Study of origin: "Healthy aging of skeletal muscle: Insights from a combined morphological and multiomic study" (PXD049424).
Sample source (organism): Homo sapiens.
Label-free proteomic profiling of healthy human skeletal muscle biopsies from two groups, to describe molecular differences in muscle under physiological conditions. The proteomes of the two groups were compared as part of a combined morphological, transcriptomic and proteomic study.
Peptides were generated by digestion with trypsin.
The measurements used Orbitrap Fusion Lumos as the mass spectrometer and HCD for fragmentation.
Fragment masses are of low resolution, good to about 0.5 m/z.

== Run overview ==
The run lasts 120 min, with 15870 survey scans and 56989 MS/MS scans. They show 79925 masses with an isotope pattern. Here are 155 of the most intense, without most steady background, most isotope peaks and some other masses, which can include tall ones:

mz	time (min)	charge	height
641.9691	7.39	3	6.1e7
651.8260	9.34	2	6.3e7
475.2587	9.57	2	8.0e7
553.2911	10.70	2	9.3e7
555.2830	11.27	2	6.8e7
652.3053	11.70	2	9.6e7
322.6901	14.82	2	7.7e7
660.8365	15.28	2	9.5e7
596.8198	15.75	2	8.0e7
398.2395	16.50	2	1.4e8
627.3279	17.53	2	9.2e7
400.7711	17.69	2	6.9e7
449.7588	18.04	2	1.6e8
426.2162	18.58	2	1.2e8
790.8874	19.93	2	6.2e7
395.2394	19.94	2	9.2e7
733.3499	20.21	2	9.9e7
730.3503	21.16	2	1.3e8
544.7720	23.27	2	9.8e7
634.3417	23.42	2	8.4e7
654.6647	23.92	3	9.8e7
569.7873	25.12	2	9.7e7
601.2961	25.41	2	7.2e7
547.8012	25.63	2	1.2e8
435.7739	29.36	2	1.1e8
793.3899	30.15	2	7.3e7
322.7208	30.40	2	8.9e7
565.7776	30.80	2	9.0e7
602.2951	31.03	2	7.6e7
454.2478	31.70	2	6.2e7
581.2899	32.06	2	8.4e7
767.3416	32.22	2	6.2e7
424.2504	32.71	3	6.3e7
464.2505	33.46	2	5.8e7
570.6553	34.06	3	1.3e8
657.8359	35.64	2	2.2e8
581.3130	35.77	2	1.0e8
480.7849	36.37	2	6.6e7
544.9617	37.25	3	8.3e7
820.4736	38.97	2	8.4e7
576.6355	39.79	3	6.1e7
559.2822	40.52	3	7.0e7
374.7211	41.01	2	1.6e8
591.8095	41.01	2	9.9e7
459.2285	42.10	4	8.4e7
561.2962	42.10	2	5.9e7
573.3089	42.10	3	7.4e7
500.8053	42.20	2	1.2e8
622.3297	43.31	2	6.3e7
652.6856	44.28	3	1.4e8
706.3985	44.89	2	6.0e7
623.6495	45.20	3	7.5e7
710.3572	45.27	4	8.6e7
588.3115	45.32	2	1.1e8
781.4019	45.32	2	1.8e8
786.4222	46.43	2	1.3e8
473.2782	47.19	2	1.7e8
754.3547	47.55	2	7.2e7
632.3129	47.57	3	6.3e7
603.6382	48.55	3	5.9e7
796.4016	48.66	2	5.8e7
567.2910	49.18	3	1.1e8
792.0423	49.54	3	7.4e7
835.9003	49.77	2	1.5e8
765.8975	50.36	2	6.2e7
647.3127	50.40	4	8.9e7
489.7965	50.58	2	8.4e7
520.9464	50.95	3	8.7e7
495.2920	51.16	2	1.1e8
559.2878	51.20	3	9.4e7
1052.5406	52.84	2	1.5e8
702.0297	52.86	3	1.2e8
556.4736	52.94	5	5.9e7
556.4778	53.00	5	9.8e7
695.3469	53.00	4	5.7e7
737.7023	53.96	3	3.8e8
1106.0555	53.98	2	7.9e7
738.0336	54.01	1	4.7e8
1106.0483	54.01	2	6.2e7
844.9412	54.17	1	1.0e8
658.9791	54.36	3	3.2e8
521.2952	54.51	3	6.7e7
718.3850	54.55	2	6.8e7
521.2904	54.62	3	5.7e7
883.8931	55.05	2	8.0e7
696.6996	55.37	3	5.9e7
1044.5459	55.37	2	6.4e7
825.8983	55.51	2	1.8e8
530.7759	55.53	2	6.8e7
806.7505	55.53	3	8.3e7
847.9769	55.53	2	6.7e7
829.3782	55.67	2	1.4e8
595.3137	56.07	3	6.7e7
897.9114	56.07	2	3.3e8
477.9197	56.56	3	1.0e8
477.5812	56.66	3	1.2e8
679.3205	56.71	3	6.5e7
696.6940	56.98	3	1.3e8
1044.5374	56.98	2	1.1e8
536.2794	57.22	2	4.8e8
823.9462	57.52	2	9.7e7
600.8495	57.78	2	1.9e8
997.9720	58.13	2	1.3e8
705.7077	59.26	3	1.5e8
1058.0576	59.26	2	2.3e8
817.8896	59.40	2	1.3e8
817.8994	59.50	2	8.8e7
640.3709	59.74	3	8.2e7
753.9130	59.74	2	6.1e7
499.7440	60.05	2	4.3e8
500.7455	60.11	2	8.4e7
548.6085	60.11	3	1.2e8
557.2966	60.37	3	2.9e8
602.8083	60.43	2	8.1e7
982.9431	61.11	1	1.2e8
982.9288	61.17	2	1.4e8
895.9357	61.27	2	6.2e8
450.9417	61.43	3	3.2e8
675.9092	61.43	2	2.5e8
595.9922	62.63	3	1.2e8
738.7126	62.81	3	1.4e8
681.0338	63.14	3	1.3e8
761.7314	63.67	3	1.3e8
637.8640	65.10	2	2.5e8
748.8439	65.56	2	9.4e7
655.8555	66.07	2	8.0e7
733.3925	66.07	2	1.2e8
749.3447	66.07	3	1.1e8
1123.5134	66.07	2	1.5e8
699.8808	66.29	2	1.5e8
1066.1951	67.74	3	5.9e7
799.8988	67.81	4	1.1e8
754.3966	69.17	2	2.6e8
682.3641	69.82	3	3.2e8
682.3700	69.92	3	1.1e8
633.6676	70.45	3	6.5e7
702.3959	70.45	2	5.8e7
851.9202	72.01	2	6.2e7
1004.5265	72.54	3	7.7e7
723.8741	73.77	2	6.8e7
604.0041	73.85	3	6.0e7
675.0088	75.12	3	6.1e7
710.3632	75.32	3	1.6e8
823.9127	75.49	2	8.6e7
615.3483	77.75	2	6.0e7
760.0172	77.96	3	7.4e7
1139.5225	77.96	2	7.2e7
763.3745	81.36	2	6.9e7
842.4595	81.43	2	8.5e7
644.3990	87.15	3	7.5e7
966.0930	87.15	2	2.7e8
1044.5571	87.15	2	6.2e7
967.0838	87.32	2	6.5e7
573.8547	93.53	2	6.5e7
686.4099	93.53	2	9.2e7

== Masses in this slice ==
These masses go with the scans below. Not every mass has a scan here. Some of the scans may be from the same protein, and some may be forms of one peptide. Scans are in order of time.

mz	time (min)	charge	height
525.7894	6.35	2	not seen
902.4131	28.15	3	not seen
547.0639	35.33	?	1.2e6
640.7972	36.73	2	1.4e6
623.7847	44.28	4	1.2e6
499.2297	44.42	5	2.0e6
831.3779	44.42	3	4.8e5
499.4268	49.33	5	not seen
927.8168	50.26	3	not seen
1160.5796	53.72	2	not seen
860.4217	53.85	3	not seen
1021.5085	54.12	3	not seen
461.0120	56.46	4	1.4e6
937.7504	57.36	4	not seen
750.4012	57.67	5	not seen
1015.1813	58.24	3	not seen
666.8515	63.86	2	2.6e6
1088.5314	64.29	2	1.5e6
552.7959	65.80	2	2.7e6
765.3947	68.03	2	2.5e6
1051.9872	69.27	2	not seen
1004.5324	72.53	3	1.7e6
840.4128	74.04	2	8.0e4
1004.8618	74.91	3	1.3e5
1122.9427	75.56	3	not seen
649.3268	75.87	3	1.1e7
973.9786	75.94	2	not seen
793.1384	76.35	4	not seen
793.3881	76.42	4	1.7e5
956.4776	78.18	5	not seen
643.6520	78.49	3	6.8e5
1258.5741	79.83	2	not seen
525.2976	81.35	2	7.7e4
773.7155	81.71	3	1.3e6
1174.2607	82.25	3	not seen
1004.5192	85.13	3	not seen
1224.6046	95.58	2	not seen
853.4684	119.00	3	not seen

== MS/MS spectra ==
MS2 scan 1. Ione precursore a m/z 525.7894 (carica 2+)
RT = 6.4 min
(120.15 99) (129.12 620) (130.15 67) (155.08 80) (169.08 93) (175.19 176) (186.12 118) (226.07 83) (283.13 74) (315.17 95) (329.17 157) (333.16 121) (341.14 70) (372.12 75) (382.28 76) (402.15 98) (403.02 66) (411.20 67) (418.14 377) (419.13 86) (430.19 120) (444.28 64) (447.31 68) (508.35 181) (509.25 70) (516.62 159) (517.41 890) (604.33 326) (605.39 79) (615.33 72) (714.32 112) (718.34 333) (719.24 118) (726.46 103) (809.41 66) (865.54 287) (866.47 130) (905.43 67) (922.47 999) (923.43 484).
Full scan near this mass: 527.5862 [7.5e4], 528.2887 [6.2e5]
Matched peaks: 922.47 -> y9; 923.43 -> y9 M+1; 418.14 -> y4; 718.34 -> y7; 604.33 -> y6; 865.54 -> y8; 175.19 -> y1; 516.62 -> precursor-H2O²⁺; 329.17 -> y3-H2O; 866.47 -> y8 M+1; 333.16 -> b3; 430.19 -> b4-NH3; 186.12 -> b2; 719.24 -> y7 M+1; 120.15 -> Imm-F; 315.17 -> b3-H2O; 169.08 -> b2-NH3; 419.13 -> y4 M+1; 615.33 -> b6-H2O; 447.31 -> b4; 905.43 -> y9-NH3
Ranked matches:
1. KGFNSVATAR (0.99)
Protein: Epoxide hydrolase 1 (EPHX1, P07099)

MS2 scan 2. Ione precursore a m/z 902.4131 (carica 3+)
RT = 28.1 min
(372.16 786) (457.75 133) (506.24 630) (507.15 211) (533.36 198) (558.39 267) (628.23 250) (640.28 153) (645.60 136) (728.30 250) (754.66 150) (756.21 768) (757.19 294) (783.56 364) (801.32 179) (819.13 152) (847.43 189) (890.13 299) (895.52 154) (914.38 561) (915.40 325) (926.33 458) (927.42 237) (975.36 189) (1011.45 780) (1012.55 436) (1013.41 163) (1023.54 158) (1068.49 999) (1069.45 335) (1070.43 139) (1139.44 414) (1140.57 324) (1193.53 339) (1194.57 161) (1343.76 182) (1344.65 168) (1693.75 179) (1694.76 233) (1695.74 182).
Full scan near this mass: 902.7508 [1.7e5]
Matched peaks: nothing assigned
Ranked matches: no reliable match

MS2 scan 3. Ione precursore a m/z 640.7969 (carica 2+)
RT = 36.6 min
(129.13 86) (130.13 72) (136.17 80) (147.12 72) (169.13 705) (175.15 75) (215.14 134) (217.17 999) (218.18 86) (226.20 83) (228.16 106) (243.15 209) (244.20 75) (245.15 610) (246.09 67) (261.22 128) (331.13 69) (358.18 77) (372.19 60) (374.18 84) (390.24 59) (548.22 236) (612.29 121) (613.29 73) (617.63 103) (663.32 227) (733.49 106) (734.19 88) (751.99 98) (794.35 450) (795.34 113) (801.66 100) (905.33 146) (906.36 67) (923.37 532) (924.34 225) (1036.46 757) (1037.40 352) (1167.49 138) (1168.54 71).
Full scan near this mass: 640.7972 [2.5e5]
Matched peaks: 217.17 -> a2; 1036.46 -> y9; 245.15 -> b2; 923.37 -> y8; 794.35 -> y7; 1037.40 -> y9 M+1; 548.22 -> y5; 663.32 -> y6; 924.34 -> y8 M+1; 243.15 -> y2-H2O; 905.33 -> y8-H2O; 1167.49 -> y10; 261.22 -> y2; 795.34 -> y7 M+1; 733.49 -> b6; 228.16 -> b2-NH3; 129.13 -> y1-H2O; 358.18 -> b3; 147.12 -> y1; 1168.54 -> y10 M+1; 372.19 -> y3-H2O; 390.24 -> y3
Ranked matches:
1. LMIEMDGTENK (0.99)
Protein: Alpha-enolase (ENO1, P06733)

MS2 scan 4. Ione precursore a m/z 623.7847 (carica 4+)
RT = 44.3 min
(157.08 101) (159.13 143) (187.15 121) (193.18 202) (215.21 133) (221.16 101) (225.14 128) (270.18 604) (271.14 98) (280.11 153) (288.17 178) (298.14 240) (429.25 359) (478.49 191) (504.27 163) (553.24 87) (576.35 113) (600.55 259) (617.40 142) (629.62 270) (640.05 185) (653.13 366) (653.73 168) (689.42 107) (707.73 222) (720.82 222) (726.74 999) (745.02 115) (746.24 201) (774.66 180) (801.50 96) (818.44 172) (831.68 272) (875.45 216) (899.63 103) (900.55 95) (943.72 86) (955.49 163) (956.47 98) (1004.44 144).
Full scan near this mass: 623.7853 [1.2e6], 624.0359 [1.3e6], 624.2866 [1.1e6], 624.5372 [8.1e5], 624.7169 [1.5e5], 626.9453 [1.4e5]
Matched peaks: 726.74 -> y19³⁺; 653.13 -> y17³⁺; 429.25 -> y4; 831.68 -> y14²⁺; 629.62 -> y16³⁺; 600.55 -> y15³⁺; 298.14 -> b2-H2O; 707.73 -> y18³⁺; 746.24 -> y12²⁺; 478.49 -> y8²⁺; 640.05 -> y10²⁺; 774.66 -> y13²⁺; 288.17 -> a2; 818.44 -> y7; 955.49 -> y8; 159.13 -> Imm-W; 215.21 -> y4²⁺; 576.35 -> y5; 689.42 -> y6; 956.47 -> y8 M+1; 801.50 -> y7-NH3; 943.72 -> y16²⁺
Ranked matches:
1. EWGYASHNGPDHWHELFPNAK (0.99)
Protein: Carbonic anhydrase 3 (CA3, P07451)

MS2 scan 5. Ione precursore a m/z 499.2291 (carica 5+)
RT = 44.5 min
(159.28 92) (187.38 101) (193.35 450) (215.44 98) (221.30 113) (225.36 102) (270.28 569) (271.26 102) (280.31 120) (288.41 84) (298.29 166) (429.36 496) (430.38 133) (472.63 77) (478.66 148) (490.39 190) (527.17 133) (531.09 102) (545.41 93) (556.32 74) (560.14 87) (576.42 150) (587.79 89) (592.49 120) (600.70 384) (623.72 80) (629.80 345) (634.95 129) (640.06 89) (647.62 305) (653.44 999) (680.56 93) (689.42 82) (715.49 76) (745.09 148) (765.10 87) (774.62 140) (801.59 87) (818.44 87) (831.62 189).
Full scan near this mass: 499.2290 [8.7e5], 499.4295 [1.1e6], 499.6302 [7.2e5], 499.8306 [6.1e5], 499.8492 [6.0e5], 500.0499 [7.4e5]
The same neutral mass as scan 4, at another charge and at about the same time. The peaks in common include scan 4's y4, y4²⁺, y5, y6, y7, y13²⁺, y15³⁺ and y17³⁺.
Matched peaks: 653.44 -> y17³⁺; 429.36 -> y4; 600.70 -> y15³⁺; 831.62 -> y14²⁺ or b7; 298.29 -> b2-H2O; 576.42 -> y5; 774.62 -> y13²⁺; 430.38 -> y4 M+1; 215.44 -> y4²⁺; 159.28 -> Imm-W; 640.06 -> y10²⁺ or b16³⁺; 801.59 -> y7-NH3; 818.44 -> y7; 689.42 -> y6
Ranked matches:
1. EWGYASHNGPDHWHELFPNAK (0.99)
Protein: Carbonic anhydrase 3 (CA3, P07451)

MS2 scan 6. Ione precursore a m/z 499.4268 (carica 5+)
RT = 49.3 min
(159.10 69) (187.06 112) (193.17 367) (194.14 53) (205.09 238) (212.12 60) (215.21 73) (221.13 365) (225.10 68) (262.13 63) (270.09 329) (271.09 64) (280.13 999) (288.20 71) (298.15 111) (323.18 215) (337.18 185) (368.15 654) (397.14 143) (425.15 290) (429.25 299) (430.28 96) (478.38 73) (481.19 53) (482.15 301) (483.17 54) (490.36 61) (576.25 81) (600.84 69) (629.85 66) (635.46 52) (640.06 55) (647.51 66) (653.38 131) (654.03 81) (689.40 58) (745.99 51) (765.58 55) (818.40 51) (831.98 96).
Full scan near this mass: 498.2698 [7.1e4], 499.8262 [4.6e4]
Relative to scan 4, the neutral mass is about 0.99 Da heavier. Recurring here: that scan's y4²⁺, y5, y6, y7, y8²⁺, y12²⁺, y14²⁺ and y17³⁺.
Matched peaks: 429.25 -> y4; 653.38 -> y17³⁺; 298.15 -> b2-H2O; 430.28 -> y4 M+1; 831.98 -> y14²⁺; 576.25 -> y5; 478.38 -> y8²⁺; 215.21 -> y4²⁺; 288.20 -> a2; 159.10 -> Imm-W; 689.40 -> y6; 745.99 -> y12²⁺; 818.40 -> y7
Ranked matches:
1. EWGYASHN[Deamidated]GPDHWHELFPNAK (0.85)
2. none of these (0.15)
Protein: Carbonic anhydrase 3 (CA3, P07451)

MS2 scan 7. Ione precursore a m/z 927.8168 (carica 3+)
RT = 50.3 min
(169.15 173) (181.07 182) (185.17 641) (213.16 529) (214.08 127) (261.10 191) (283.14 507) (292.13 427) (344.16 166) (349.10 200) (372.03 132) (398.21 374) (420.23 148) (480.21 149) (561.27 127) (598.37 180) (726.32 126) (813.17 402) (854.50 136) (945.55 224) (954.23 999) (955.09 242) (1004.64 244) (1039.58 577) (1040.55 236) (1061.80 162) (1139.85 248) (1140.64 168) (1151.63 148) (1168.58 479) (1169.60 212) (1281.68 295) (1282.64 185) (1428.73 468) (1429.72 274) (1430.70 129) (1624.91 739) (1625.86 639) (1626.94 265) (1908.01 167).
Matched peaks: 954.23 -> y17²⁺; 1624.91 -> y14; 185.17 -> a2; 1625.86 -> y14 M+1; 1039.58 -> y9; 213.16 -> b2; 1168.58 -> y10; 1428.73 -> y12; 813.17 -> y14²⁺; 398.21 -> y3; 1281.68 -> y11; 1429.72 -> y12 M+1; 1139.85 -> y21²⁺; 1004.64 -> y18²⁺; 1040.55 -> y9 M+1; 1169.60 -> y10 M+1; 261.10 -> y2; 1282.64 -> y11 M+1; 598.37 -> y5; 1061.80 -> y19²⁺; 1151.63 -> y10-NH3; 854.50 -> y7; 561.27 -> b5; 726.32 -> y6
Ranked matches:
1. VIYQGVNTPGQPVFLEGQQQSLHNK (0.99)
Protein: Isoform 4 of Myosin-binding protein C, slow-type (MYBPC1, Q00872-4) (or a close relative)

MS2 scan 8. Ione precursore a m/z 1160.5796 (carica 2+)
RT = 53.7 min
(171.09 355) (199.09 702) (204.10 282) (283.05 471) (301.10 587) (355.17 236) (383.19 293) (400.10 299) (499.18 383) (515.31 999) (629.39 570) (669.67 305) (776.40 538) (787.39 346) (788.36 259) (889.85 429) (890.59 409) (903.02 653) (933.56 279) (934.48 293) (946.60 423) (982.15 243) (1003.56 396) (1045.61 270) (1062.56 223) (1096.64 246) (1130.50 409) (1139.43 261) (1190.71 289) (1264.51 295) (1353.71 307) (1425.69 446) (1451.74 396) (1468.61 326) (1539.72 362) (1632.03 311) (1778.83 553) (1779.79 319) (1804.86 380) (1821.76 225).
Matched peaks: 515.31 -> y5; 199.09 -> b2; 629.39 -> y6; 776.40 -> y7; 1130.50 -> b11; 499.18 -> b5; 1804.86 -> y16-NH3; 1539.72 -> y13; 171.09 -> a2; 1468.61 -> y12; 1353.71 -> y11; 400.10 -> y4-H2O; 1190.71 -> y10; 933.56 -> y8; 1045.61 -> y9-NH3; 1821.76 -> y16; 1062.56 -> y9
Ranked matches:
1. VVVNSPANADYQER[Deamidated]FNPSALK (0.90)
Protein: Isoform 2 of LIM domain-binding protein 3 (LDB3, O75112-2)

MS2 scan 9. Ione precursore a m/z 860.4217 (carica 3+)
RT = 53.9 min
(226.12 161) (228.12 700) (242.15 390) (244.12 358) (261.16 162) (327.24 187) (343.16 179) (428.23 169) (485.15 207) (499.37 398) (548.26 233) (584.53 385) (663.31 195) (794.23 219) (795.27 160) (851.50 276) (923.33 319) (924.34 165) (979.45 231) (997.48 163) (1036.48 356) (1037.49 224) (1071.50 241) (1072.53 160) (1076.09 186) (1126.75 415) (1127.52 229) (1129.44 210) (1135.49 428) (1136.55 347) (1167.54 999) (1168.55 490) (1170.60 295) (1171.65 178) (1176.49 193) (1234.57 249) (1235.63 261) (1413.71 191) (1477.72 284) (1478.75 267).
Matched peaks: 1167.54 -> y10; 228.12 -> b2; 1168.55 -> y10 M+1; 1126.75 -> y19²⁺; 584.53 -> y10²⁺; 244.12 -> y2-NH3; 1036.48 -> y9; 923.33 -> y8; 1170.60 -> b10; 548.26 -> y5; 1037.49 -> y9 M+1; 794.23 -> y7; 663.31 -> y6; 1176.49 -> y20²⁺; 327.24 -> b3; 1076.09 -> y18²⁺; 343.16 -> b6²⁺; 1171.65 -> b10 M+1; 428.23 -> b4; 924.34 -> y8 M+1; 261.16 -> y2
Ranked matches:
1. LNVTEQEKIDKLMIEMDGTENK as its M+1 isotope (0.40)
2. LNVTEQ[Deamidated]EKIDKLMIEMDGTENK (0.35)
3. none of these (0.25)
The extra dalton could be deamidation or an isotope peak.
Protein: Alpha-enolase (ENO1, P06733), if the peptide is right

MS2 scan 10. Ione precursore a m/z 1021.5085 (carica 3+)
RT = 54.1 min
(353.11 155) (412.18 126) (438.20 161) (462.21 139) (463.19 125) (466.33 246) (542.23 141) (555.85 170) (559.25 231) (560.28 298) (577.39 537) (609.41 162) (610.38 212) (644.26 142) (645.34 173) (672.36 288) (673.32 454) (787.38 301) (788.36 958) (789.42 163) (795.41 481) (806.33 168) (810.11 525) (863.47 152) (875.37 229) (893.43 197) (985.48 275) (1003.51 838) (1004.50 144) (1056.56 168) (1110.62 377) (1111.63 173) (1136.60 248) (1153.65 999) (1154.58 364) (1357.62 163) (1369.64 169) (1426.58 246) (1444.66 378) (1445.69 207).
Matched peaks: 1153.65 -> y11; 577.39 -> y11²⁺; 810.11 -> y16²⁺; 1444.66 -> b14 or b29²⁺; 1154.58 -> y11 M+1; 1136.60 -> y11-NH3; 1426.58 -> b14-H2O; 610.38 -> b7-H2O; 645.34 -> y5; 1056.56 -> y10; 1357.62 -> b13; 863.47 -> b17²⁺
Ranked matches:
1. EAGTTPAKDEEEVSPPSALPPGLGSR[Deamidated]ALER (0.40)
2. none of these (0.60)
Protein: Isoform 4 of Myosin-binding protein C, slow-type (MYBPC1, Q00872-4) (or a close relative), if the peptide is right

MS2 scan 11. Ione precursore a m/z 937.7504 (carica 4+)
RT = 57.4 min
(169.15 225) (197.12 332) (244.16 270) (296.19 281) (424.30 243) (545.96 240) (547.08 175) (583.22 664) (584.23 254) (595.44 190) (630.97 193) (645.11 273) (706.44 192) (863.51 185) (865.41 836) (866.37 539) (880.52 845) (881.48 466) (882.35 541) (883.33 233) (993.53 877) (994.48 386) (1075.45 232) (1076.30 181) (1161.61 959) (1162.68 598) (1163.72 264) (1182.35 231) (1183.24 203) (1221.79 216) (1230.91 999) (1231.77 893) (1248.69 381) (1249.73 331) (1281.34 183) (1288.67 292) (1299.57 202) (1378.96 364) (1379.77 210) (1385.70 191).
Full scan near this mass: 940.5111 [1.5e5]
Matched peaks: 1230.91 -> y24²⁺; 1161.61 -> y12; 993.53 -> y10 or b9; 880.52 -> y9; 865.41 -> b8; 583.22 -> b5; 1162.68 -> y12 M+1; 882.35 -> b16²⁺; 866.37 -> b8 M+1; 881.48 -> y9 M+1; 1248.69 -> y13; 1249.73 -> y13 M+1; 1288.67 -> b12; 645.11 -> b12²⁺; 244.16 -> y2; 584.23 -> b5 M+1; 545.96 -> b10²⁺; 1075.45 -> y21²⁺; 1182.35 -> y23²⁺ or b22²⁺; 1221.79 -> y24-H2O²⁺; 1385.70 -> y14 or b13; 595.44 -> b11²⁺; 863.51 -> y9-NH3 or b24³⁺
Ranked matches:
1. RPEAEPGQKPVVPTLYVTEAEAHSPALPGLSGPQPK (0.90)
Protein: Isoform 3 of Obscurin (OBSCN, Q5VST9-3)

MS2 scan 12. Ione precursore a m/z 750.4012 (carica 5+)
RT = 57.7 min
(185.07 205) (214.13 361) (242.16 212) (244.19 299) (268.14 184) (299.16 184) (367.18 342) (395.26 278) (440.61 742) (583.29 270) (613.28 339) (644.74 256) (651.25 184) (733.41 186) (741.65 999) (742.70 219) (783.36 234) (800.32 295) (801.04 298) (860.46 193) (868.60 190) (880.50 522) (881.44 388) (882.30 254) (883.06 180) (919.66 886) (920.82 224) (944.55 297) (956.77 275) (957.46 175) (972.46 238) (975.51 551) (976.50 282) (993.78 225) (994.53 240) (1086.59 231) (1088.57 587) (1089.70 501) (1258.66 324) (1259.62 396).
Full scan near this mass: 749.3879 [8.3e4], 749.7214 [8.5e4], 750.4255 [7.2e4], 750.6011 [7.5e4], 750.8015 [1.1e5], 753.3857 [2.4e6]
Same neutral mass as scan 11, at another charge and at about the same time. Recurring here: scan 11's b5, b12²⁺, y2 and y9.
Matched peaks: 440.61 -> y9²⁺; 975.51 -> b9-H2O or y10-H2O; 880.50 -> y9; 613.28 -> y6; 244.19 -> y2; 800.32 -> b15²⁺; 583.29 -> b5; 644.74 -> b12²⁺; 783.36 -> y8; 993.78 -> y20²⁺ or y10
Ranked matches:
1. RPEAEPGQKPVVPTLYVTEAEAHSPALPGLSGPQPK (0.90)
Protein: Isoform 3 of Obscurin (OBSCN, Q5VST9-3)

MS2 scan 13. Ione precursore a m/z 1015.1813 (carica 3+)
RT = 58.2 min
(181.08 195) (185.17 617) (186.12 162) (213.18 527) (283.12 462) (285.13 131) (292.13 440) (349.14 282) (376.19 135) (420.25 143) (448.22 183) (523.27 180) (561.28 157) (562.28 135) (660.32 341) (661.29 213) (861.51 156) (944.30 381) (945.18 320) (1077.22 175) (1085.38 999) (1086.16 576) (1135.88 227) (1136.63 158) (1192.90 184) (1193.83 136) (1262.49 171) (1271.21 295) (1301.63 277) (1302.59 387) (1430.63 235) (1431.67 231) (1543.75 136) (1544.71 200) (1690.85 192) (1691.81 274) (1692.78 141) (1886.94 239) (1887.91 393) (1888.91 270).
Compared with scan 7, this peptide measures about 262.09 Da heavier. Shared peaks include scan 7's b2 and b5. Moved by the same mass: that scan's y2 to 523.27 (y4 here), y3 to 660.32 (y5 here), y9 to 1301.63 (y11 here), y10 to 1430.63 (y12 here), y11 to 1543.75 (y13 here).
Matched peaks: 1085.38 -> y19²⁺; 185.17 -> a2; 213.18 -> b2; 944.30 -> y16²⁺; 660.32 -> y5; 1301.63 -> y11; 1886.94 -> y16; 1430.63 -> y12; 1431.67 -> y12 M+1; 1135.88 -> y20²⁺ or b21²⁺; 1690.85 -> y14; 1192.90 -> b22²⁺ or y21²⁺; 523.27 -> y4; 561.28 -> b5; 1543.75 -> y13; 376.19 -> b3
Ranked matches:
1. VIYQGVNTPGQPVFLEGQQQSLHNKDF (0.90)
Protein: Isoform 4 of Myosin-binding protein C, slow-type (MYBPC1, Q00872-4) (or a close relative)

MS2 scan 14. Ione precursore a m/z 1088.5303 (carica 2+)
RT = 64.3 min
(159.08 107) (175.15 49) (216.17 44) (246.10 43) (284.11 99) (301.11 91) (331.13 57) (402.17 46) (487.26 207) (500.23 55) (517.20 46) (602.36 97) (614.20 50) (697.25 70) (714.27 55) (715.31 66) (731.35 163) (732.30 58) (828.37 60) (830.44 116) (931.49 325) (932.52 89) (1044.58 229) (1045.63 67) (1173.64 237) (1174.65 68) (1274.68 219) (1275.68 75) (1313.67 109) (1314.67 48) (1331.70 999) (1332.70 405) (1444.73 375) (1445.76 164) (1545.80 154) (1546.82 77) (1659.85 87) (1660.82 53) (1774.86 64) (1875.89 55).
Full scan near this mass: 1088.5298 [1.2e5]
Matched peaks: 1331.70 -> y12; 1332.70 -> y12 M+1; 1444.73 -> y13; 931.49 -> y8; 1173.64 -> y10; 1044.58 -> y9; 1274.68 -> y11; 487.26 -> y4; 731.35 -> y6; 1545.80 -> y14; 830.44 -> y7; 1313.67 -> y12-H2O; 284.11 -> b2-NH3; 602.36 -> y5; 301.11 -> b2; 932.52 -> y8 M+1; 1659.85 -> y15; 1275.68 -> y11 M+1; 1174.65 -> y10 M+1; 1045.63 -> y9 M+1; 715.31 -> b6-NH3; 1774.86 -> y16; 828.37 -> b7-NH3; 732.30 -> b6; 1875.89 -> y17; 500.23 -> b4-NH3; 1660.82 -> y15 M+1; 614.20 -> b5-NH3; 175.15 -> y1; 517.20 -> b4; 402.17 -> b3; 246.10 -> y2
Ranked matches:
1. WNTDNTLGTEITVEDQLAR (0.99)
Protein: Non-selective voltage-gated ion channel VDAC1 (VDAC1, P21796)

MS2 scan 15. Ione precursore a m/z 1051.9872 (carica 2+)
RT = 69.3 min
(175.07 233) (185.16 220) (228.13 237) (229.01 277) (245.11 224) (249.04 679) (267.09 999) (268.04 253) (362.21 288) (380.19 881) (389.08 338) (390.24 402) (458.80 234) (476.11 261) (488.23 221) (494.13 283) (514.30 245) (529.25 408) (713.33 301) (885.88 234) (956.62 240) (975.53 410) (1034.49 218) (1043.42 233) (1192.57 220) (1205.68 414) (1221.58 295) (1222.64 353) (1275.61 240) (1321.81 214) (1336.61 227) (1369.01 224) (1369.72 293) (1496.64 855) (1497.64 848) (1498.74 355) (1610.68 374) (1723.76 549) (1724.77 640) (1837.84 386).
Matched peaks: 267.09 -> b2; 380.19 -> b3; 1496.64 -> y14; 1497.64 -> y14 M+1; 249.04 -> b2-H2O; 1724.77 -> y16 M+1; 1723.76 -> y16; 975.53 -> y9; 529.25 -> y5; 713.33 -> y7; 1221.58 -> y11; 362.21 -> b3-H2O; 494.13 -> b4; 476.11 -> b4-H2O; 1275.61 -> b11; 175.07 -> y1; 1336.61 -> y12; 488.23 -> y9²⁺
Ranked matches:
1. EHINLGCDMDFDIAGPSIR (0.99)
Protein: Non-selective voltage-gated ion channel VDAC1 (VDAC1, P21796)

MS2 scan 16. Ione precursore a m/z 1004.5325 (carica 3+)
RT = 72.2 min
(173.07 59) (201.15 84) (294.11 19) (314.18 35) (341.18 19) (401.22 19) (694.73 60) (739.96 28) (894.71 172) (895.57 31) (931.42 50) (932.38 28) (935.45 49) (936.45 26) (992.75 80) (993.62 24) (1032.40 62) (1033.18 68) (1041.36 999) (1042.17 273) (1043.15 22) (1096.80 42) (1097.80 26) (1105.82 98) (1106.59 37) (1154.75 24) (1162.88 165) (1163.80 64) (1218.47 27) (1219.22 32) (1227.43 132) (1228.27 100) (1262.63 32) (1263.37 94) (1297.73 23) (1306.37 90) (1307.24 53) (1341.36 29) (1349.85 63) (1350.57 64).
Matched peaks: 1041.36 -> y18²⁺; 894.71 -> y15²⁺; 1162.88 -> y20²⁺; 1227.43 -> y21²⁺; 1105.82 -> y19²⁺; 1306.37 -> y23²⁺; 201.15 -> b2; 992.75 -> y17²⁺; 1349.85 -> y24²⁺; 173.07 -> a2; 931.42 -> b9; 935.45 -> y8; 1096.80 -> y19-H2O²⁺; 314.18 -> b3; 1262.63 -> y22²⁺; 739.96 -> y12²⁺; 932.38 -> b9 M+1; 936.45 -> y8 M+1; 401.22 -> b4
Ranked matches:
1. SLLSSAENEPPVPLVSNWRPPQPINNR (0.90)
Protein: Carbonic anhydrase 3 (CA3, P07451)

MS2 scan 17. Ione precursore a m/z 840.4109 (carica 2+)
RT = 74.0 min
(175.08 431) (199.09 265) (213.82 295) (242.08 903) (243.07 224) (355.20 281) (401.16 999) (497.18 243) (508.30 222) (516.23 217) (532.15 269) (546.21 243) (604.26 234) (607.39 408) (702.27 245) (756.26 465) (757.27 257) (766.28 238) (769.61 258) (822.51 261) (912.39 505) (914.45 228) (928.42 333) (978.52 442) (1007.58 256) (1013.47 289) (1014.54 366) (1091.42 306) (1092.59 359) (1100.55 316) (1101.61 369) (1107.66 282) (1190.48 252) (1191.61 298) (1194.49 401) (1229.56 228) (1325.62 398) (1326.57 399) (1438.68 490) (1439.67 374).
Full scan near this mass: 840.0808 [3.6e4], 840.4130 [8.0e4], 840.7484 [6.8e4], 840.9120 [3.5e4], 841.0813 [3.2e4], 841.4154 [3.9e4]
Matched peaks: 401.16 -> y3; 242.08 -> b2; 1438.68 -> y11; 978.52 -> y7 or b8; 175.08 -> y1; 1194.49 -> y9; 1326.57 -> y10 M+1; 1325.62 -> y10; 1439.67 -> y11 M+1; 1107.66 -> y8; 355.20 -> b3; 702.27 -> y5; 516.23 -> y4
Ranked matches:
1. LQIMSEYLWDPER (0.99)
Protein: Protein ATP1B4 (ATP1B4, Q9UN42)

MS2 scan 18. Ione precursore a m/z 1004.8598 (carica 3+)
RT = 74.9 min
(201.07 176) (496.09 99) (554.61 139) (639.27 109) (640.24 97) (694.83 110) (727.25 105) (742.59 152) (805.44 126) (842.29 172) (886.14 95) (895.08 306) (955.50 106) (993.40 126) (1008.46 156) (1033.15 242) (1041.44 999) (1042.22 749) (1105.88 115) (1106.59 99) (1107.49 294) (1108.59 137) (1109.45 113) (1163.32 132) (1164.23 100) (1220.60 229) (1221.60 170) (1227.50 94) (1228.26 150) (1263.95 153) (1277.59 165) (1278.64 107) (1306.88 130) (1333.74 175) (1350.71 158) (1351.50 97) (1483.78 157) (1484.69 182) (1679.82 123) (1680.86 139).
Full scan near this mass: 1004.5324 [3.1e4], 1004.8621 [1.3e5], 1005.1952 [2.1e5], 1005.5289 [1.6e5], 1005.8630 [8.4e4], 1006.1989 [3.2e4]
Against scan 16, this peptide measures about 0.98 Da heavier. Shared peaks include that scan's b2, y15²⁺, y18²⁺, y19²⁺, y20²⁺ and y21²⁺.
Matched peaks: 1041.44 -> y18²⁺; 895.08 -> y15²⁺; 1107.49 -> b11-H2O; 201.07 -> b2; 1277.59 -> y10; 1108.59 -> b11-H2O M+1; 1163.32 -> y20²⁺; 1306.88 -> y23²⁺; 993.40 -> y17²⁺; 1105.88 -> y19²⁺; 694.83 -> y18³⁺; 639.27 -> y10²⁺; 1278.64 -> y10 M+1; 886.14 -> y15-H2O²⁺; 1227.50 -> y21²⁺
Ranked matches:
1. SLLSSAENEPPVPLVSN[Deamidated]WRPPQPINNR (0.55)
2. SLLSSAENEPPVPLVSNWRPPQPINN[Deamidated]R (0.15)
3. SLLSSAENEPPVPLVSNWRPPQ[Deamidated]PINNR (0.10)
4. SLLSSAENEPPVPLVSNWRPPQPIN[Deamidated]NR (0.05)
5. none of these (0.15)
Same sequence; the site is what is uncertain.
Protein: Carbonic anhydrase 3 (CA3, P07451)

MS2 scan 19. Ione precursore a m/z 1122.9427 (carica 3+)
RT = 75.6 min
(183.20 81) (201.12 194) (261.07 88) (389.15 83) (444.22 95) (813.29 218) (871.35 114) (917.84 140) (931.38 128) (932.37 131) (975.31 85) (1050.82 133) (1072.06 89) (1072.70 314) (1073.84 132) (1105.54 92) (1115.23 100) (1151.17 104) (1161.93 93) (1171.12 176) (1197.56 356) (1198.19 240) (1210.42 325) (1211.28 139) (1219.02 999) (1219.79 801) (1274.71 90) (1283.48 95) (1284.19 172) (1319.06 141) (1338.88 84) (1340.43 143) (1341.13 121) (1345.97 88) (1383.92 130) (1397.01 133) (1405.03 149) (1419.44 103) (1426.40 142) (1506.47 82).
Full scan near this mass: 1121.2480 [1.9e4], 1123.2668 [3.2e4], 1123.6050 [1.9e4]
Matched peaks: 1219.02 -> y21²⁺; 201.12 -> b2; 1405.03 -> y24²⁺; 1340.43 -> y23²⁺; 917.84 -> y15²⁺; 931.38 -> b9; 1283.48 -> y22²⁺; 1072.06 -> y18²⁺; 183.20 -> b2-H2O
Ranked matches:
1. SLLSSAENEPPVPLVSNWRPPQ[Deamidated]PINNRVVR (0.25)
2. SLLSSAENEPPVPLVSNWRPPQPINN[Deamidated]RVVR (0.15)
3. SLLSSAENEPPVPLVSNWR[Deamidated]PPQPINNRVVR (0.10)
4. SLLSSAENEPPVPLVSN[Deamidated]WRPPQPINNRVVR (0.10)
5. none of these (0.40)
Same sequence; the site is what is uncertain.
Protein: Carbonic anhydrase 3 (CA3, P07451), if the peptide is right

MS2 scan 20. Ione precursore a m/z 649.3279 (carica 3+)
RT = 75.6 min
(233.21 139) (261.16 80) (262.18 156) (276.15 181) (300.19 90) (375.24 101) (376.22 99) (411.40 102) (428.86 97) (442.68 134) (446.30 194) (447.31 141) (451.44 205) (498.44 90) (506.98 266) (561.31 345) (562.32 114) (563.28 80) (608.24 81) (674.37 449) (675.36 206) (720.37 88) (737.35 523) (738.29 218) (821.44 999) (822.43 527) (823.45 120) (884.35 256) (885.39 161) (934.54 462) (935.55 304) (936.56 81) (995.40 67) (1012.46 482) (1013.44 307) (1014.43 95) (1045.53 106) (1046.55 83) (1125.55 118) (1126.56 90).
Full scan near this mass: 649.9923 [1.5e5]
Matched peaks: 821.44 -> y7; 822.43 -> y7 M+1; 737.35 -> b7; 1012.46 -> b9; 934.54 -> y8; 674.37 -> y6; 561.31 -> y5; 1013.44 -> b9 M+1; 935.55 -> y8 M+1; 506.98 -> b9²⁺; 884.35 -> b8; 738.29 -> b7 M+1; 675.36 -> y6 M+1; 446.30 -> y4; 276.15 -> b5²⁺; 885.39 -> b8 M+1; 262.18 -> y2; 442.68 -> b8²⁺; 1125.55 -> b10; 562.32 -> y5 M+1; 1045.53 -> y9-NH3; 411.40 -> y7²⁺; 375.24 -> y3; 1126.56 -> b10 M+1; 720.37 -> b7-NH3; 1046.55 -> y9-NH3 M+1; 608.24 -> b6; 995.40 -> b9-NH3
Ranked matches:
1. IGHENGEFQIFLDALDK (0.99)
Protein: Carbonic anhydrase 3 (CA3, P07451)

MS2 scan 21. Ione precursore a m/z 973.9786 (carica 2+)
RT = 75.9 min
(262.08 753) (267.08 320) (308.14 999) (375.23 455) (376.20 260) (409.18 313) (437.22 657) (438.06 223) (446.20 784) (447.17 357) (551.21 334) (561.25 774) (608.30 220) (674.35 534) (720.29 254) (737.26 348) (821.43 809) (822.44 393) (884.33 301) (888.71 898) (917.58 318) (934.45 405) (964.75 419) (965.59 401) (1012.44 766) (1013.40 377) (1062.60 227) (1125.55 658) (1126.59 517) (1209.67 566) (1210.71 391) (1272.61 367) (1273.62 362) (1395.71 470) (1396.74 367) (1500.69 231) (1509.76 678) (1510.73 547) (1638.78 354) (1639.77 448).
Matched peaks: 308.14 -> b3; 888.71 -> y15²⁺; 821.43 -> y7; 446.20 -> y4; 561.25 -> y5; 1012.44 -> b9; 262.08 -> y2; 1509.76 -> y13; 1125.55 -> b10; 437.22 -> b4; 1209.67 -> y10; 1510.73 -> y13 M+1; 674.35 -> y6; 1126.59 -> b10 M+1; 1395.71 -> y12; 375.23 -> y3; 1639.77 -> y14 M+1; 964.75 -> precursor-H2O²⁺; 934.45 -> y8; 822.44 -> y7 M+1; 1210.71 -> y10 M+1; 1013.40 -> b9 M+1; 1272.61 -> b11; 1396.74 -> y12 M+1; 1273.62 -> b11 M+1; 1638.78 -> y14; 737.26 -> b7; 551.21 -> b5; 409.18 -> a4; 884.33 -> b8; 720.29 -> b7-NH3; 1500.69 -> b13; 1062.60 -> y9; 438.06 -> b4 M+1; 608.30 -> b6
Ranked matches:
1. IGHENGEFQIFLDALDK as its M+1 isotope (0.45)
2. IGHENGEFQ[Deamidated]IFLDALDK (0.45)
The extra dalton could be deamidation or an isotope peak.
Protein: Carbonic anhydrase 3 (CA3, P07451)

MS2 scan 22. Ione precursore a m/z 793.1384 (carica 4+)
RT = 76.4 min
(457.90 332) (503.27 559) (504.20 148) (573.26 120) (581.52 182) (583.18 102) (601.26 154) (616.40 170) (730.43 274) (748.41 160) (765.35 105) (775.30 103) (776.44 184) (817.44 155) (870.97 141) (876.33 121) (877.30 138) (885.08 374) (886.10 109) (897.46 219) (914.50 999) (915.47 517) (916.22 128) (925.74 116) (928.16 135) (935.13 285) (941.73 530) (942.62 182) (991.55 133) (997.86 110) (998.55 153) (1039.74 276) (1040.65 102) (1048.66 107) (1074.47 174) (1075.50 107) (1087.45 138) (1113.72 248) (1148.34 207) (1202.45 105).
Matched peaks: 914.50 -> y9; 503.27 -> y5; 941.73 -> b15²⁺; 915.47 -> y9 M+1; 885.08 -> b14²⁺; 457.90 -> y9²⁺; 730.43 -> y7; 897.46 -> y9-NH3; 1074.47 -> y10; 616.40 -> y6; 817.44 -> y8; 601.26 -> b9²⁺; 504.20 -> y5 M+1; 1087.45 -> b8; 997.86 -> b16²⁺; 1075.50 -> y10 M+1; 1048.66 -> b17²⁺
Ranked matches:
1. SKDYEFMWNPHLGYILTC[Carbamidomethyl]PSNLGTGLR (0.99)
Protein: Creatine kinase B-type (CKB, P12277)

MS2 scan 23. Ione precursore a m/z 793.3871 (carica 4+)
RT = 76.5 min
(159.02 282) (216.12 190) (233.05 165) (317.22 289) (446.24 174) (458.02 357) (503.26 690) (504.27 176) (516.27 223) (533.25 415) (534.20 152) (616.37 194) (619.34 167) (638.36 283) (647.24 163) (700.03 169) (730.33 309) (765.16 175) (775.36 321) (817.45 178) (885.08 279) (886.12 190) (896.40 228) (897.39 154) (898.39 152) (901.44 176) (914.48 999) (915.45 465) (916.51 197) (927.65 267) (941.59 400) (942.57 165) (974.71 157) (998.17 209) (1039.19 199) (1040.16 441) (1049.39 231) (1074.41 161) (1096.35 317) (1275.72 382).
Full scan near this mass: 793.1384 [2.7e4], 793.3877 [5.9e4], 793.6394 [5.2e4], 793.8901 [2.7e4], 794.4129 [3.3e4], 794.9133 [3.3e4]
Matched peaks: 914.48 -> y9; 503.26 -> y5; 915.45 -> y9 M+1; 941.59 -> b15²⁺; 458.02 -> y9²⁺; 730.33 -> y7; 159.02 -> Imm-W; 885.08 -> b14²⁺; 927.65 -> y17-H2O²⁺; 896.40 -> y9-H2O; 998.17 -> b16²⁺; 616.37 -> y6; 216.12 -> b2; 817.45 -> y8; 504.27 -> y5 M+1; 901.44 -> b7; 446.24 -> y4; 1074.41 -> y10; 897.39 -> y9-H2O M+1
Ranked matches:
1. SKDYEFMWNPHLGYILTC[Carbamidomethyl]PSNLGTGLR as its M+1 isotope (0.85)
2. none of these (0.15)
Protein: Creatine kinase B-type (CKB, P12277)

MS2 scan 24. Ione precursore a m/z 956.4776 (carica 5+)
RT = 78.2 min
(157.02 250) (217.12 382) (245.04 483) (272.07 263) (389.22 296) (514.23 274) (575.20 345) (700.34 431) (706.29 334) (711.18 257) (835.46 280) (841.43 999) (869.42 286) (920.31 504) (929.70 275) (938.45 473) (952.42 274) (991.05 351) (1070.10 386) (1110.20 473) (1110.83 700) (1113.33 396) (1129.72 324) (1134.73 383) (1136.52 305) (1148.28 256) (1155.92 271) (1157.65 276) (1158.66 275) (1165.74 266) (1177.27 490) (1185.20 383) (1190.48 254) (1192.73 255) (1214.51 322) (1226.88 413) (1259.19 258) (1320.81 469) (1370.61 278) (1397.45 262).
Matched peaks: nothing assigned
Ranked matches: no confident match

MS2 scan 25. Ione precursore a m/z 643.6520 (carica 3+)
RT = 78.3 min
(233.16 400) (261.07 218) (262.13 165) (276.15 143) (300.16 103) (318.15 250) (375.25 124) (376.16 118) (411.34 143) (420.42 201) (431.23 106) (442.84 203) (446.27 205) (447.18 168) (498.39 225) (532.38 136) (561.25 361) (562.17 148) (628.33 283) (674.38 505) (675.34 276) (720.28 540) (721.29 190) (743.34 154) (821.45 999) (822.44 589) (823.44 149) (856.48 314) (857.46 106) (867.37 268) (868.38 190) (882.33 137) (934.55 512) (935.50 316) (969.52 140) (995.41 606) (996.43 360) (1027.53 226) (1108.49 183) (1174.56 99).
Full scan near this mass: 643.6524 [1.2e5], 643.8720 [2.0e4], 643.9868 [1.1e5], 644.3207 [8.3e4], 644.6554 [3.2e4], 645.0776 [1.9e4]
Relative to scan 20, the neutral mass is about 17.03 Da lighter. Shared peaks include scan 20's y2, y3, y4, y5, y6, y7, y7²⁺ and y8. Moved by the same mass, divided by the ion's charge: scan 20's b7 to 720.28, b8 to 867.37, b9 to 995.41, b9²⁺ to 498.39, b10 to 1108.49.
Matched peaks: 821.45 -> y7; 995.41 -> b9; 822.44 -> y7 M+1; 720.28 -> b7; 934.55 -> y8; 674.38 -> y6; 561.25 -> y5; 996.43 -> b9 M+1; 935.50 -> y8 M+1; 628.33 -> b11²⁺; 675.34 -> y6 M+1; 867.37 -> b8; 498.39 -> b9²⁺; 446.27 -> y4; 868.38 -> b8 M+1; 721.29 -> b7 M+1; 1108.49 -> b10; 262.13 -> y2; 562.17 -> y5 M+1; 411.34 -> y7²⁺; 375.25 -> y3
Ranked matches:
1. IGHEN[Ammonia-loss]GEFQIFLDALDK (0.60)
2. IGHENGEFQ[Ammonia-loss]IFLDALDK (0.20)
3. none of these (0.20)
Same sequence; the site is what is uncertain.
Protein: Carbonic anhydrase 3 (CA3, P07451), if the peptide is right

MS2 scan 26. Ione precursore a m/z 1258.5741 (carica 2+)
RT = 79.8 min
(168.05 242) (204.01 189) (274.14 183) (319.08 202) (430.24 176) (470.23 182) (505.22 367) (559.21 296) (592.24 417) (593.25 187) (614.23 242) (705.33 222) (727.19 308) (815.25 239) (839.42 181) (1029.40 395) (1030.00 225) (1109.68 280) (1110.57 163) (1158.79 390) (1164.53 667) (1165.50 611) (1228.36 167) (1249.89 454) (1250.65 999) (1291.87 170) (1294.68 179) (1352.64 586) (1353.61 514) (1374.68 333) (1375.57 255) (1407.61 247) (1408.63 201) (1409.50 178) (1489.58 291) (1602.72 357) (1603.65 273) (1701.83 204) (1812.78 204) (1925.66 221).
Matched peaks: 1249.89 -> precursor-H2O²⁺; 592.24 -> y6; 1029.40 -> y20²⁺; 1158.79 -> y23²⁺; 505.22 -> y5; 1602.72 -> y15; 1374.68 -> y13; 727.19 -> b8-NH3; 559.21 -> b6; 1489.58 -> y14; 1109.68 -> y10; 1603.65 -> y15 M+1; 1375.57 -> y13 M+1; 1407.61 -> b15; 815.25 -> b9; 705.33 -> y7; 1701.83 -> y16; 319.08 -> y3; 1408.63 -> b15 M+1; 593.25 -> y6 M+1; 430.24 -> y4-H2O; 1110.57 -> y10 M+1
Ranked matches:
1. AEGSDVANAVLDGADC[Carbamidomethyl]IMLSGETAK plus a sodium ion in place of a proton (+21.982 Da), site not determined (0.90)
Protein: Pyruvate kinase PKM (PKM, P14618)

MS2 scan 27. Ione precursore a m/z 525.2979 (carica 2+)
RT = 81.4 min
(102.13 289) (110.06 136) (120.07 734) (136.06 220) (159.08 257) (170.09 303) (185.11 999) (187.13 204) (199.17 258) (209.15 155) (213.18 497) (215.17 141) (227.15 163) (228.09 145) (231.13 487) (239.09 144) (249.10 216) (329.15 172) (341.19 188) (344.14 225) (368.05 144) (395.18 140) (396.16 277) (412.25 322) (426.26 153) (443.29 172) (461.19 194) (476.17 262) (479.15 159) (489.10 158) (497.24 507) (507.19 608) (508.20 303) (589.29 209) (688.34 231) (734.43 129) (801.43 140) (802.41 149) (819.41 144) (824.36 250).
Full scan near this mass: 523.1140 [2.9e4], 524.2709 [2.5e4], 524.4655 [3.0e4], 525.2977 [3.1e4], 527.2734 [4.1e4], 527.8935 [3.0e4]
Matched peaks: 185.11 -> a2; 213.18 -> b2; 476.17 -> y4; 688.34 -> b6; 344.14 -> y3-H2O; 249.10 -> y2; 589.29 -> y5; 461.19 -> b4; 443.29 -> b4-H2O; 819.41 -> y7-H2O; 801.43 -> b7
Ranked matches:
1. VIFTLNIET (0.99)
Protein: Protein ATP1B4 (ATP1B4, Q9UN42)

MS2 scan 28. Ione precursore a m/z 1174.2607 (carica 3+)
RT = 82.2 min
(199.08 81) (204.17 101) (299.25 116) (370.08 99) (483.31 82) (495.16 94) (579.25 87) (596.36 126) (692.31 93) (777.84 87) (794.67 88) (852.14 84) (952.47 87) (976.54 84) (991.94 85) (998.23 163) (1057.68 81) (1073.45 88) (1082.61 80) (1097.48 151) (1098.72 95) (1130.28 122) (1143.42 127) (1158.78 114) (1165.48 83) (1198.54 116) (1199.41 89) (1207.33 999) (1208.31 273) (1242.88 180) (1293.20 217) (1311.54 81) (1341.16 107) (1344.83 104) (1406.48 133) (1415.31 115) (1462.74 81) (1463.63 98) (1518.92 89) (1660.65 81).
Matched peaks: 1207.33 -> y22²⁺; 1293.20 -> y24²⁺; 1242.88 -> y23²⁺; 998.23 -> y9; 1097.48 -> y10; 1406.48 -> y26²⁺; 596.36 -> b6; 1130.28 -> y20²⁺ or y32-H2O³⁺; 1158.78 -> y21²⁺; 495.16 -> y4-NH3; 692.31 -> b7-NH3; 1073.45 -> b21-H2O²⁺ or y19-NH3²⁺; 579.25 -> b6-NH3; 1462.74 -> y27²⁺; 199.08 -> a2; 1082.61 -> b21²⁺
Ranked matches:
1. LLPSNALLLTAPGPQDSAQFEC[Carbamidomethyl]VVSNEVGEAHR as its M+1 isotope (0.90)
Protein: Hemicentin-2 (HMCN2, Q8NDA2)

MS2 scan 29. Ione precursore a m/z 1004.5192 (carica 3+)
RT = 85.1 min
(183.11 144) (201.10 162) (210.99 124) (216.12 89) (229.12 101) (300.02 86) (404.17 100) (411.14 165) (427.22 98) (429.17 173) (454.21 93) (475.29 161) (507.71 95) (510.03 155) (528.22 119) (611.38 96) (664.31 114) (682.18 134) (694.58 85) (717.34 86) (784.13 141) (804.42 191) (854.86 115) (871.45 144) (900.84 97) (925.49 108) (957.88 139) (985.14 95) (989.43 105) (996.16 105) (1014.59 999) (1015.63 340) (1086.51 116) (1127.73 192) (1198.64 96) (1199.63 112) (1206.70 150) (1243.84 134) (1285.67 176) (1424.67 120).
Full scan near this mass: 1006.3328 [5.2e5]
Matched peaks: 1014.59 -> y10; 1015.63 -> y10 M+1; 1127.73 -> y11; 804.42 -> y8; 1285.67 -> y13; 429.17 -> b4; 411.14 -> b4-H2O; 201.10 -> a2; 475.29 -> y5; 1206.70 -> b11; 1424.67 -> b13; 528.22 -> b5; 854.86 -> b16-H2O²⁺; 229.12 -> b2; 404.17 -> y4; 427.22 -> b8²⁺; 1198.64 -> y12; 507.71 -> y10²⁺; 216.12 -> y2-H2O; 717.34 -> y7
Ranked matches:
1. EVEAVIPDHCIFASNTSALPISEIAAVSK (0.90)
Protein: Trifunctional enzyme subunit alpha, mitochondrial (HADHA, P40939)

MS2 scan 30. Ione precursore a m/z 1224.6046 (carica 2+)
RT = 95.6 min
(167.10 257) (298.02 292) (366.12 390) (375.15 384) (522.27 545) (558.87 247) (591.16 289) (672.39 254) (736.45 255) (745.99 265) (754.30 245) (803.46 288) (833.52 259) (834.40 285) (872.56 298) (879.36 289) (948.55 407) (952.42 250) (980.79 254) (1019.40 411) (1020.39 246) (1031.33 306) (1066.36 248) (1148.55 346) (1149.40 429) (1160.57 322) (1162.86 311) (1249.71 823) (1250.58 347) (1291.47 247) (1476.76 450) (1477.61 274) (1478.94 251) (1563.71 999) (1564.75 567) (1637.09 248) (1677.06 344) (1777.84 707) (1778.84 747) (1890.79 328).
Matched peaks: 1563.71 -> y13; 1249.71 -> y10; 1778.84 -> y15 M+1; 1777.84 -> y15; 1564.75 -> y13 M+1; 1476.76 -> y12; 1019.40 -> y8; 948.55 -> y7; 1250.58 -> y10 M+1; 1148.55 -> y9; 1677.06 -> y14; 1890.79 -> y16; 1160.57 -> y20²⁺; 591.16 -> y4; 1477.61 -> y12 M+1; 833.52 -> y6; 1020.39 -> y8 M+1; 754.30 -> b7-H2O
Ranked matches:
1. EPPSFITLSNITEADLETWER (0.99)
Protein: Isoform 3 of LIM and calponin homology domains-containing protein 1 (LIMCH1, Q9UPQ0-3)

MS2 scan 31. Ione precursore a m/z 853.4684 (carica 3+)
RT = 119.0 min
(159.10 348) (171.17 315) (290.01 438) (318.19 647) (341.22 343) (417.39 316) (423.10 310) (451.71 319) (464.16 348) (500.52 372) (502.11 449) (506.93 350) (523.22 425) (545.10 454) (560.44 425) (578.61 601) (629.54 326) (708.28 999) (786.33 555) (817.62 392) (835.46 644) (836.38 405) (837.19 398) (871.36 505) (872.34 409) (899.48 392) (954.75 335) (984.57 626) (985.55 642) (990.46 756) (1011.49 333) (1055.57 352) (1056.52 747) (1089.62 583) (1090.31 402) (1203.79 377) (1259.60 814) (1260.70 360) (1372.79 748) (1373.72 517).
Matched peaks: 708.28 -> y5; 1259.60 -> y10; 1372.79 -> y11; 318.19 -> b2; 835.46 -> b15-H2O²⁺; 984.57 -> y7; 786.33 -> b6; 1373.72 -> y11 M+1; 871.36 -> y6; 290.01 -> a2; 899.48 -> b7; 1260.70 -> y10 M+1; 1055.57 -> y8; 159.10 -> Imm-W
Ranked matches:
1. MWLEILLTSVLGFAIYWFISR (0.99)
Protein: Epoxide hydrolase 1 (EPHX1, P07099)

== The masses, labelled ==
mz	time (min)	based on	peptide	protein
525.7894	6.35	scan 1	KGFNSVATAR	EPHX1
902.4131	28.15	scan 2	unknown	-
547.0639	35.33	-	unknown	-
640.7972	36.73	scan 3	LMIEMDGTENK	ENO1
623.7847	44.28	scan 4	EWGYASHNGPDHWHELFPNAK	CA3
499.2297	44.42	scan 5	EWGYASHNGPDHWHELFPNAK	CA3
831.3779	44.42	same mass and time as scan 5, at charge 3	EWGYASHNGPDHWHELFPNAK	CA3
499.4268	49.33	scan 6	EWGYASHN[Deamidated]GPDHWHELFPNAK	CA3
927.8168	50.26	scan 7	VIYQGVNTPGQPVFLEGQQQSLHNK	MYBPC1 (or a close relative)
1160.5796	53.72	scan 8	VVVNSPANADYQER[Deamidated]FNPSALK	LDB3
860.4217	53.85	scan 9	LNVTEQEKIDKLMIEMDGTENK as its M+1 isotope (only a guess)	ENO1, if the peptide is right
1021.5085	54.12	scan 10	EAGTTPAKDEEEVSPPSALPPGLGSR[Deamidated]ALER (only a guess)	MYBPC1 (or a close relative), if the peptide is right
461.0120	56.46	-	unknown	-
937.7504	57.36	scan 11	RPEAEPGQKPVVPTLYVTEAEAHSPALPGLSGPQPK	OBSCN
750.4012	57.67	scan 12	RPEAEPGQKPVVPTLYVTEAEAHSPALPGLSGPQPK	OBSCN
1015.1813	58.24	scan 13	VIYQGVNTPGQPVFLEGQQQSLHNKDF	MYBPC1 (or a close relative)
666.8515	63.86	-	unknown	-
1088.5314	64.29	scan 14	WNTDNTLGTEITVEDQLAR	VDAC1
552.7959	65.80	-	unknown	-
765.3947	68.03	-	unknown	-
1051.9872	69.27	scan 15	EHINLGCDMDFDIAGPSIR	VDAC1
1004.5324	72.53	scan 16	SLLSSAENEPPVPLVSNWRPPQPINNR	CA3
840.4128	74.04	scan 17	LQIMSEYLWDPER	ATP1B4
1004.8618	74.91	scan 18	SLLSSAENEPPVPLVSN[Deamidated]WRPPQPINNR (site uncertain)	CA3
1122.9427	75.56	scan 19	SLLSSAENEPPVPLVSNWRPPQ[Deamidated]PINNRVVR (only a guess)	CA3, if the peptide is right
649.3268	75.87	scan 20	IGHENGEFQIFLDALDK	CA3
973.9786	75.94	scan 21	IGHENGEFQIFLDALDK as its M+1 isotope (uncertain)	CA3
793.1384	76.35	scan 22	SKDYEFMWNPHLGYILTC[Carbamidomethyl]PSNLGTGLR	CKB
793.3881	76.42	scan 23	SKDYEFMWNPHLGYILTC[Carbamidomethyl]PSNLGTGLR as its M+1 isotope	CKB
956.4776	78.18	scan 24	unknown	-
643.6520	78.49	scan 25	IGHEN[Ammonia-loss]GEFQIFLDALDK (uncertain)	CA3, if the peptide is right
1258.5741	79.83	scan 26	AEGSDVANAVLDGADC[Carbamidomethyl]IMLSGETAK plus a sodium ion in place of a proton (+21.982 Da), site not determined	PKM
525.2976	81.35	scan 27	VIFTLNIET	ATP1B4
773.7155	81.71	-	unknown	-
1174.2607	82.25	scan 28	LLPSNALLLTAPGPQDSAQFEC[Carbamidomethyl]VVSNEVGEAHR as its M+1 isotope	HMCN2
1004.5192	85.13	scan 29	EVEAVIPDHCIFASNTSALPISEIAAVSK	HADHA
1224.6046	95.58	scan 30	EPPSFITLSNITEADLETWER	LIMCH1
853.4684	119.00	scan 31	MWLEILLTSVLGFAIYWFISR	EPHX1

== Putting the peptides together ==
- Scans 1 and 31: 2 peptides of Epoxide hydrolase 1 (EPHX1, P07099). These scans cover residues 1-21 and 197-206 of its 455 residues.
- Scans 4, 5, 6, 16, 18, 20 and 21: 3 peptides of Carbonic anhydrase 3 (CA3, P07451). These scans cover residues 4-24, 149-165 and 227-253 of its 260 residues. Scans 19 and 25 may belong here too.
- Scans 7 and 13: 2 peptides of Isoform 4 of Myosin-binding protein C, slow-type (MYBPC1, Q00872-4). These scans cover residues 1145-1171 of its 1171 residues. Each could also come from a close relative. Scan 10 may belong here too.
- Scans 14 and 15: 2 peptides of Non-selective voltage-gated ion channel VDAC1 (VDAC1, P21796). These scans cover residues 75-93 and 121-139 of its 283 residues.
- Scans 17 and 27: 2 peptides of Protein ATP1B4 (ATP1B4, Q9UN42). These scans cover residues 86-98 and 349-357 of its 357 residues.